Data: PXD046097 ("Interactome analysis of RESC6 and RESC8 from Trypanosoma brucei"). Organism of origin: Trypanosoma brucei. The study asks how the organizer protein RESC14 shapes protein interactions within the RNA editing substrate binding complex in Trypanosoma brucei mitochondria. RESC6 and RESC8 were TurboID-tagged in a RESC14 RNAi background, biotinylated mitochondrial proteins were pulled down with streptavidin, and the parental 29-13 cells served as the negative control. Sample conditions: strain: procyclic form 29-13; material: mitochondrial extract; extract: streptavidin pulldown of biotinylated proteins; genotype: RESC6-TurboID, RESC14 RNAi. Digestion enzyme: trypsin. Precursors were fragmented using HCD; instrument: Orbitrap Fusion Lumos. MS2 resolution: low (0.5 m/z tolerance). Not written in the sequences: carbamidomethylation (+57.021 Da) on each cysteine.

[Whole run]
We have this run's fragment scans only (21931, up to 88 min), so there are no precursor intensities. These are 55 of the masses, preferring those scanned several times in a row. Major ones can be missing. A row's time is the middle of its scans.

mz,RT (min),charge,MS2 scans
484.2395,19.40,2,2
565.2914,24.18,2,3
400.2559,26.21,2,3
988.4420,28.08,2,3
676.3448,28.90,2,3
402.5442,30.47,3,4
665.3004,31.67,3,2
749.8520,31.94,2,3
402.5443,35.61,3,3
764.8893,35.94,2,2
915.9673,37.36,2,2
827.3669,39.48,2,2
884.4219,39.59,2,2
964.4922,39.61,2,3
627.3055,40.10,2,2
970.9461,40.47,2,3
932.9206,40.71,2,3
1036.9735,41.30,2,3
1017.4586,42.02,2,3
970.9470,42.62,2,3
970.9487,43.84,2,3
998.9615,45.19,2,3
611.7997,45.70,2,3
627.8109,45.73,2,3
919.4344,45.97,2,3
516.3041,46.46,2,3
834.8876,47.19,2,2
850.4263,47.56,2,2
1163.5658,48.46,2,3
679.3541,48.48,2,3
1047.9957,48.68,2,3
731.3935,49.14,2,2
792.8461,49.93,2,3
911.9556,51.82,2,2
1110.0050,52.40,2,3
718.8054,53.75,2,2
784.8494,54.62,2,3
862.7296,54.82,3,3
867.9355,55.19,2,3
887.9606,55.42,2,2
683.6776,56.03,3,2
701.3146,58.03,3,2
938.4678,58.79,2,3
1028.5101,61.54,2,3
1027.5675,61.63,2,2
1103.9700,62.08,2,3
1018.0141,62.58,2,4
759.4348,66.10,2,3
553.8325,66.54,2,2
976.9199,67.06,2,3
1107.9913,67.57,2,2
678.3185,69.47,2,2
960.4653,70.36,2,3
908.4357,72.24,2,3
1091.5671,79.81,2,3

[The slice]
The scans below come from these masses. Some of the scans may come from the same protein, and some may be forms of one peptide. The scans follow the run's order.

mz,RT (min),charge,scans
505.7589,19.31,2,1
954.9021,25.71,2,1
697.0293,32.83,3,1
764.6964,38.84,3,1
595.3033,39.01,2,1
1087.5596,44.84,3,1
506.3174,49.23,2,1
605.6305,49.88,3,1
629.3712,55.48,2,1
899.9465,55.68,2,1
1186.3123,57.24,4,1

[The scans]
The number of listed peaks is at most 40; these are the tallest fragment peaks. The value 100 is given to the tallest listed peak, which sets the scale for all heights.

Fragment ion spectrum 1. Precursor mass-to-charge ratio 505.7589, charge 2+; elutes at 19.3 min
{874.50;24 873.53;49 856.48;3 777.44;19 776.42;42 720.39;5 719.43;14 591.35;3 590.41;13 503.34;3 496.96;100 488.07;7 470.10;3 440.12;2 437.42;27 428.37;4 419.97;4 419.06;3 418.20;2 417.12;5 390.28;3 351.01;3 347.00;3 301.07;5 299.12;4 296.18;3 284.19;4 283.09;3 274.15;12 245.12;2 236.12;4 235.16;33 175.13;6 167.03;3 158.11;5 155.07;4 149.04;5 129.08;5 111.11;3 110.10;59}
Marked peaks:
158.11  y1-NH3+
175.13  y1+
235.16  b2+
245.12  y2-NH3+
274.15  b3-H2O+
390.28  y3+
437.42  y8++
496.96  prec-H2O++
503.34  y4+
590.41  y5+
591.35  y5+ isotope
719.43  y6+
720.39  y6+ isotope
776.42  y7+
777.44  y7+ isotope
856.48  y8-NH3+
873.53  y8+
874.50  y8+ isotope
Sequence: HPGESLQSR
How sure: 0.90
Source protein: Uncharacterized protein (Tb09.160.4750, Q38ET1)

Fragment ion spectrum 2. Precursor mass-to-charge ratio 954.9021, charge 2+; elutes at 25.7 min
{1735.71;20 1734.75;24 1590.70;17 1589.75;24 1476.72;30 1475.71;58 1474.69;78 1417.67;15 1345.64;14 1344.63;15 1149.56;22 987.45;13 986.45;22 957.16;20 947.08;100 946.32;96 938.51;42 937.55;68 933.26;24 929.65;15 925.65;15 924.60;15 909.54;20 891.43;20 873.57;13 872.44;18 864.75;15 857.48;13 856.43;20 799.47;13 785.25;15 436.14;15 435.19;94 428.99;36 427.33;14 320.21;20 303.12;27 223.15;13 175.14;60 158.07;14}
Marked peaks:
158.07  y1-NH3+
175.14  y1+
303.12  b2-NH3+
320.21  b2+
435.19  b3+
436.14  b3+ isotope
785.25  y6+
872.44  y7+
946.32  prec-H2O++
986.45  y8+
987.45  y8+ isotope
1149.56  y9+
1344.63  b12+
1345.64  b12+ isotope
1417.67  y12+
1474.69  y13+
1475.71  y13+ isotope
1589.75  y14+
1590.70  y14+ isotope
1734.75  b15+
1735.71  b15+ isotope
Sequence: YRDGPGNYNSGYCTER
How sure: 0.99
Source protein: Uncharacterized protein (Tb09.160.4750, Q38ET1)

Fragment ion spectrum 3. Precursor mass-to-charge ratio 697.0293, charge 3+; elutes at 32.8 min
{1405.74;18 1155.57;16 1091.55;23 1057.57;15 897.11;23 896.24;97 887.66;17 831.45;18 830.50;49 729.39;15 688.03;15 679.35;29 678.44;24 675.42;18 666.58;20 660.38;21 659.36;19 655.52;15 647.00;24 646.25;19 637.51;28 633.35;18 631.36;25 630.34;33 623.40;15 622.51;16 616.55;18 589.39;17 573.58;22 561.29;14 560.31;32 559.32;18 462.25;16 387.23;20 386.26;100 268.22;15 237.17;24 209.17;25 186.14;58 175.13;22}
Marked peaks:
175.13  y1+
386.26  y3+
387.23  y3+ isotope
630.34  y5+
637.51  a7+
655.52  y11++
729.39  y6+
830.50  y7+
831.45  y7+ isotope
896.24  y16++
1057.57  y9+
1155.57  y10-NH3+
Sequence: LGKPAVVDHDNITVEDPNR
How sure: 0.99
Source protein: Uncharacterized protein (Tb09.160.4750, Q38ET1)

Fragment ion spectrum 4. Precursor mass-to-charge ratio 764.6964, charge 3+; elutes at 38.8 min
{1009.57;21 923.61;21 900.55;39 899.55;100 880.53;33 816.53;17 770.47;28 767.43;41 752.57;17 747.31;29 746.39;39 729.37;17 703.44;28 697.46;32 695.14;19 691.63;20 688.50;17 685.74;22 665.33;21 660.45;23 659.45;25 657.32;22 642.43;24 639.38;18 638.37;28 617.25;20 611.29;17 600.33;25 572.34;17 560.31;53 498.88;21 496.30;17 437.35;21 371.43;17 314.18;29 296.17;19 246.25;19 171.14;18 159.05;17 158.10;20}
Marked peaks:
171.14  b2+
437.35  b4+
498.88  b9++
572.34  a5+
600.33  b5+
638.37  y5+
642.43  b12++
657.32  b6+
665.33  y17+++
688.50  y12-H2O++
697.46  y12++
767.43  y6+
770.47  b7+
880.53  y7+
899.55  b8+
900.55  b8+ isotope
1009.57  y8+
Sequence: GLEHYGLEPTDAEIESEM(+15.99)KK
How sure: 0.99
Source protein: EF-hand domain-containing protein (Tb11.01.1625, Q383U3)

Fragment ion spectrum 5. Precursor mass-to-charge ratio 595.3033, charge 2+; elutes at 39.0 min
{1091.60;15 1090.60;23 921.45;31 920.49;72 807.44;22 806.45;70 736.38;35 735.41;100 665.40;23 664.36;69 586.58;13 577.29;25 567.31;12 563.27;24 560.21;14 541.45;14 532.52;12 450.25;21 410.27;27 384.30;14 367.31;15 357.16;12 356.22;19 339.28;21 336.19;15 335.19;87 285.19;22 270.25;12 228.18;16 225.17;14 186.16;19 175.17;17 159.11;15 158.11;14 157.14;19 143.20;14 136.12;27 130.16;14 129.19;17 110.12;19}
Marked peaks:
129.19  a2+
157.14  b2+
175.17  y1+
270.25  b3+
335.19  y2+
356.22  a4+
367.31  b4-NH3+
384.30  b4+
450.25  y3+
563.27  y4+
586.58  prec-H2O++
664.36  y5+
665.40  y5+ isotope
735.41  y6+
736.38  y6+ isotope
806.45  y7+
807.44  y7+ isotope
920.49  y8+
921.45  y8+ isotope
1090.60  y10+
1091.60  y10+ isotope
Sequence: VGLNAATLDCR
How sure: 0.99
Source protein: Uncharacterized protein (Tb09.160.4750, Q38ET1)

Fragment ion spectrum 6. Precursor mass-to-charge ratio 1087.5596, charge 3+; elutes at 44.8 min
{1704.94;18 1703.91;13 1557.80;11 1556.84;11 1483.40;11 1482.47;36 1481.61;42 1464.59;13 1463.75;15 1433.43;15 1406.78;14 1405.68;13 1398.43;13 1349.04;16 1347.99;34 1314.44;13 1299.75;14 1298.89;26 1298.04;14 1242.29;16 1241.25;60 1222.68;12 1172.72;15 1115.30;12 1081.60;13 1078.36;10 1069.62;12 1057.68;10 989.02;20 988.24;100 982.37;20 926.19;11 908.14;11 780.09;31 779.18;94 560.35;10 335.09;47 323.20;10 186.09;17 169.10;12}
Marked peaks:
335.09  y2+
779.18  y14++
988.24  y27+++
1057.68  y19++
1081.60  prec-H2O+++
1115.30  y20++
1172.72  y21++
1241.25  y22++
1298.89  y23++ or b25++
1347.99  y24++
1433.43  y26++
1463.75  b28++
1481.61  y27++
1556.84  y14+
1557.80  y14+ isotope
1704.94  b16+
Sequence: LGKPAVVDHDN(+0.98)ITVEDPNRVGLNAATLDCR
How sure: 0.15
Alternatives: LGKPAVVDHDNITVEDPN(+0.98)RVGLNAATLDCR (0.15); LGKPAVVDHDNITVEDPNRVGLN(+0.98)AATLDCR (0.10); other (0.60)
Source protein: Uncharacterized protein (Tb09.160.4750, Q38ET1), if the peptide is right

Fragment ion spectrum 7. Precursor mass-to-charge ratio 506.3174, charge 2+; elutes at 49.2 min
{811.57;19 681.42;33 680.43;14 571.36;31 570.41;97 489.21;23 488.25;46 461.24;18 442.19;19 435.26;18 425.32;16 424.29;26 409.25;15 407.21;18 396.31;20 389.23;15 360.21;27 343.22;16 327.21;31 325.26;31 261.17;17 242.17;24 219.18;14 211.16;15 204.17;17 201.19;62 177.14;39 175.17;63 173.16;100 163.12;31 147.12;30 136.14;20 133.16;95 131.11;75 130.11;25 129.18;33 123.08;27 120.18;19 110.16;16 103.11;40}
Marked peaks: no assignments
Sequence: no confident match

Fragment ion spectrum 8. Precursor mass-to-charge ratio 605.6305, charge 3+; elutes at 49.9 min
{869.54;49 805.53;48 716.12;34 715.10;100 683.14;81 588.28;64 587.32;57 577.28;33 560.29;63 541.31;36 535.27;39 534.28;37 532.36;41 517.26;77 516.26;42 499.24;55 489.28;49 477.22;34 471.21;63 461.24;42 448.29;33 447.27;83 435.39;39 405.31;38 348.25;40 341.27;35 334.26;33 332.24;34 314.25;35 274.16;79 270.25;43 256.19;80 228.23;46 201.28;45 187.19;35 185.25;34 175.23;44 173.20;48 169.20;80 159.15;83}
Marked peaks:
173.20  b2+
175.23  y1+
256.19  b3-H2O+
274.16  b3+
435.39  y3+
532.36  y4+
715.10  y12++
869.54  y7+
Sequence: DGTLPTDFVHEAPLM(+15.99)R
How sure: 0.55
Alternatives: DGTLPTDFVH(+15.99)EAPLMR (0.30)
Source protein: Uncharacterized protein (Tb09.160.4750, Q38ET1)

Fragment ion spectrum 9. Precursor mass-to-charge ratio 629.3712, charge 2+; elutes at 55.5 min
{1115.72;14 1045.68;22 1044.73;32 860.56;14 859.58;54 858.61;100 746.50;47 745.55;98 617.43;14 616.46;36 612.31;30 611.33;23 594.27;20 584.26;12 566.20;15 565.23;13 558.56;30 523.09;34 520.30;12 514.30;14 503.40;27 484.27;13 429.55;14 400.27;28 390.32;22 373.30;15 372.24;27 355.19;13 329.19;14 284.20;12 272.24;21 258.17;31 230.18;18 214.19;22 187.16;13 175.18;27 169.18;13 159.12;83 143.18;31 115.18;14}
Marked peaks:
115.18  a2+
143.18  b2+
159.12  Imm-W
175.18  y1+
214.19  b3+
372.24  a4+
390.32  y3+
400.27  b4+
503.40  y4+
523.09  y8++
558.56  y9++
616.46  y5+
617.43  y5+ isotope
745.55  y6+
746.50  y6+ isotope
858.61  y7+
859.58  y7+ isotope
1044.73  y8+
1045.68  y8+ isotope
1115.72  y9+
Sequence: AAAWIELLSKR
How sure: 0.99
Source protein: Uncharacterized protein (Tb09.160.4750, Q38ET1)

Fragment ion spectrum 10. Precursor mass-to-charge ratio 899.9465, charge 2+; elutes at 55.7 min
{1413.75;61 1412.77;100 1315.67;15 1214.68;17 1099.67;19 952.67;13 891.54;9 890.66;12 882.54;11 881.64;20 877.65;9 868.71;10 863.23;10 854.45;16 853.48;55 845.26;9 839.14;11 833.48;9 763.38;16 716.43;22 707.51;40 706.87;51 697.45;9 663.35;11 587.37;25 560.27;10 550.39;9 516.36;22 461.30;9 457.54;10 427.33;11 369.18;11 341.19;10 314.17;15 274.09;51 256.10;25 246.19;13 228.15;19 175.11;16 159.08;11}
Marked peaks:
175.11  y1+
246.19  a3+
256.10  b3-H2O+
274.09  b3+
369.18  b4-H2O+
516.36  y4+
550.39  y9++
587.37  y5+
706.87  y12++
716.43  y6+
763.38  y13++
833.48  y15-H2O++
853.48  y7+
854.45  y7+ isotope
952.67  y8+
1099.67  y9+
1214.68  y10+
1315.67  y11+
1412.77  y12+
1413.75  y12+ isotope
Sequence: DGTLPTDFVHEAPLMR
How sure: 0.99
Source protein: Uncharacterized protein (Tb09.160.4750, Q38ET1)

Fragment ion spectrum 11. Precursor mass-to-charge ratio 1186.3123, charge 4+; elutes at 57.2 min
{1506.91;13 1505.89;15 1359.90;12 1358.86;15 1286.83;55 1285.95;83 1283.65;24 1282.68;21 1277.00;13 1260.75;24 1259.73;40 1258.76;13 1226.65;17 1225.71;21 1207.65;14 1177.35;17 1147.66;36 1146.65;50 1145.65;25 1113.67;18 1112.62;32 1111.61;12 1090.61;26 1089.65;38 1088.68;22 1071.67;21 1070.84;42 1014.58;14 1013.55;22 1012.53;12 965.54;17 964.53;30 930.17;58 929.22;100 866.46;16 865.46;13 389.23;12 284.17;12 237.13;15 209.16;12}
Marked peaks: no assignments
Sequence: unassigned

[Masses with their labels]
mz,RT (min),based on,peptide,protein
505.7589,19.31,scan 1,HPGESLQSR,Uncharacterized protein (Q38ET1)
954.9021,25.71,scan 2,YRDGPGNYNSGYCTER,Uncharacterized protein (Q38ET1)
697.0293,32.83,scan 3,LGKPAVVDHDNITVEDPNR,Uncharacterized protein (Q38ET1)
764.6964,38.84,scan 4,GLEHYGLEPTDAEIESEM(+15.99)KK,EF-hand domain-containing protein (Q383U3)
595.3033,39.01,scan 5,VGLNAATLDCR,Uncharacterized protein (Q38ET1)
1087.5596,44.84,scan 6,LGKPAVVDHDN(+0.98)ITVEDPNRVGLNAATLDCR (only a guess),"Uncharacterized protein (Q38ET1), if the peptide is right"
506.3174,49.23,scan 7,unassigned,-
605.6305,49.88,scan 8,DGTLPTDFVHEAPLM(+15.99)R (site uncertain),Uncharacterized protein (Q38ET1)
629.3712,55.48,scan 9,AAAWIELLSKR,Uncharacterized protein (Q38ET1)
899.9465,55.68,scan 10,DGTLPTDFVHEAPLMR,Uncharacterized protein (Q38ET1)
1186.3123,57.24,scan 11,unassigned,-

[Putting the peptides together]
- Scans 1, 2, 3, 5, 8, 9 and 10: 6 peptides of Uncharacterized protein (Tb09.160.4750, Q38ET1). These scans cover residues 56-71, 132-161, 189-204, 479-489 and 556-564 of its 666 residues. Scan 6 may belong here too.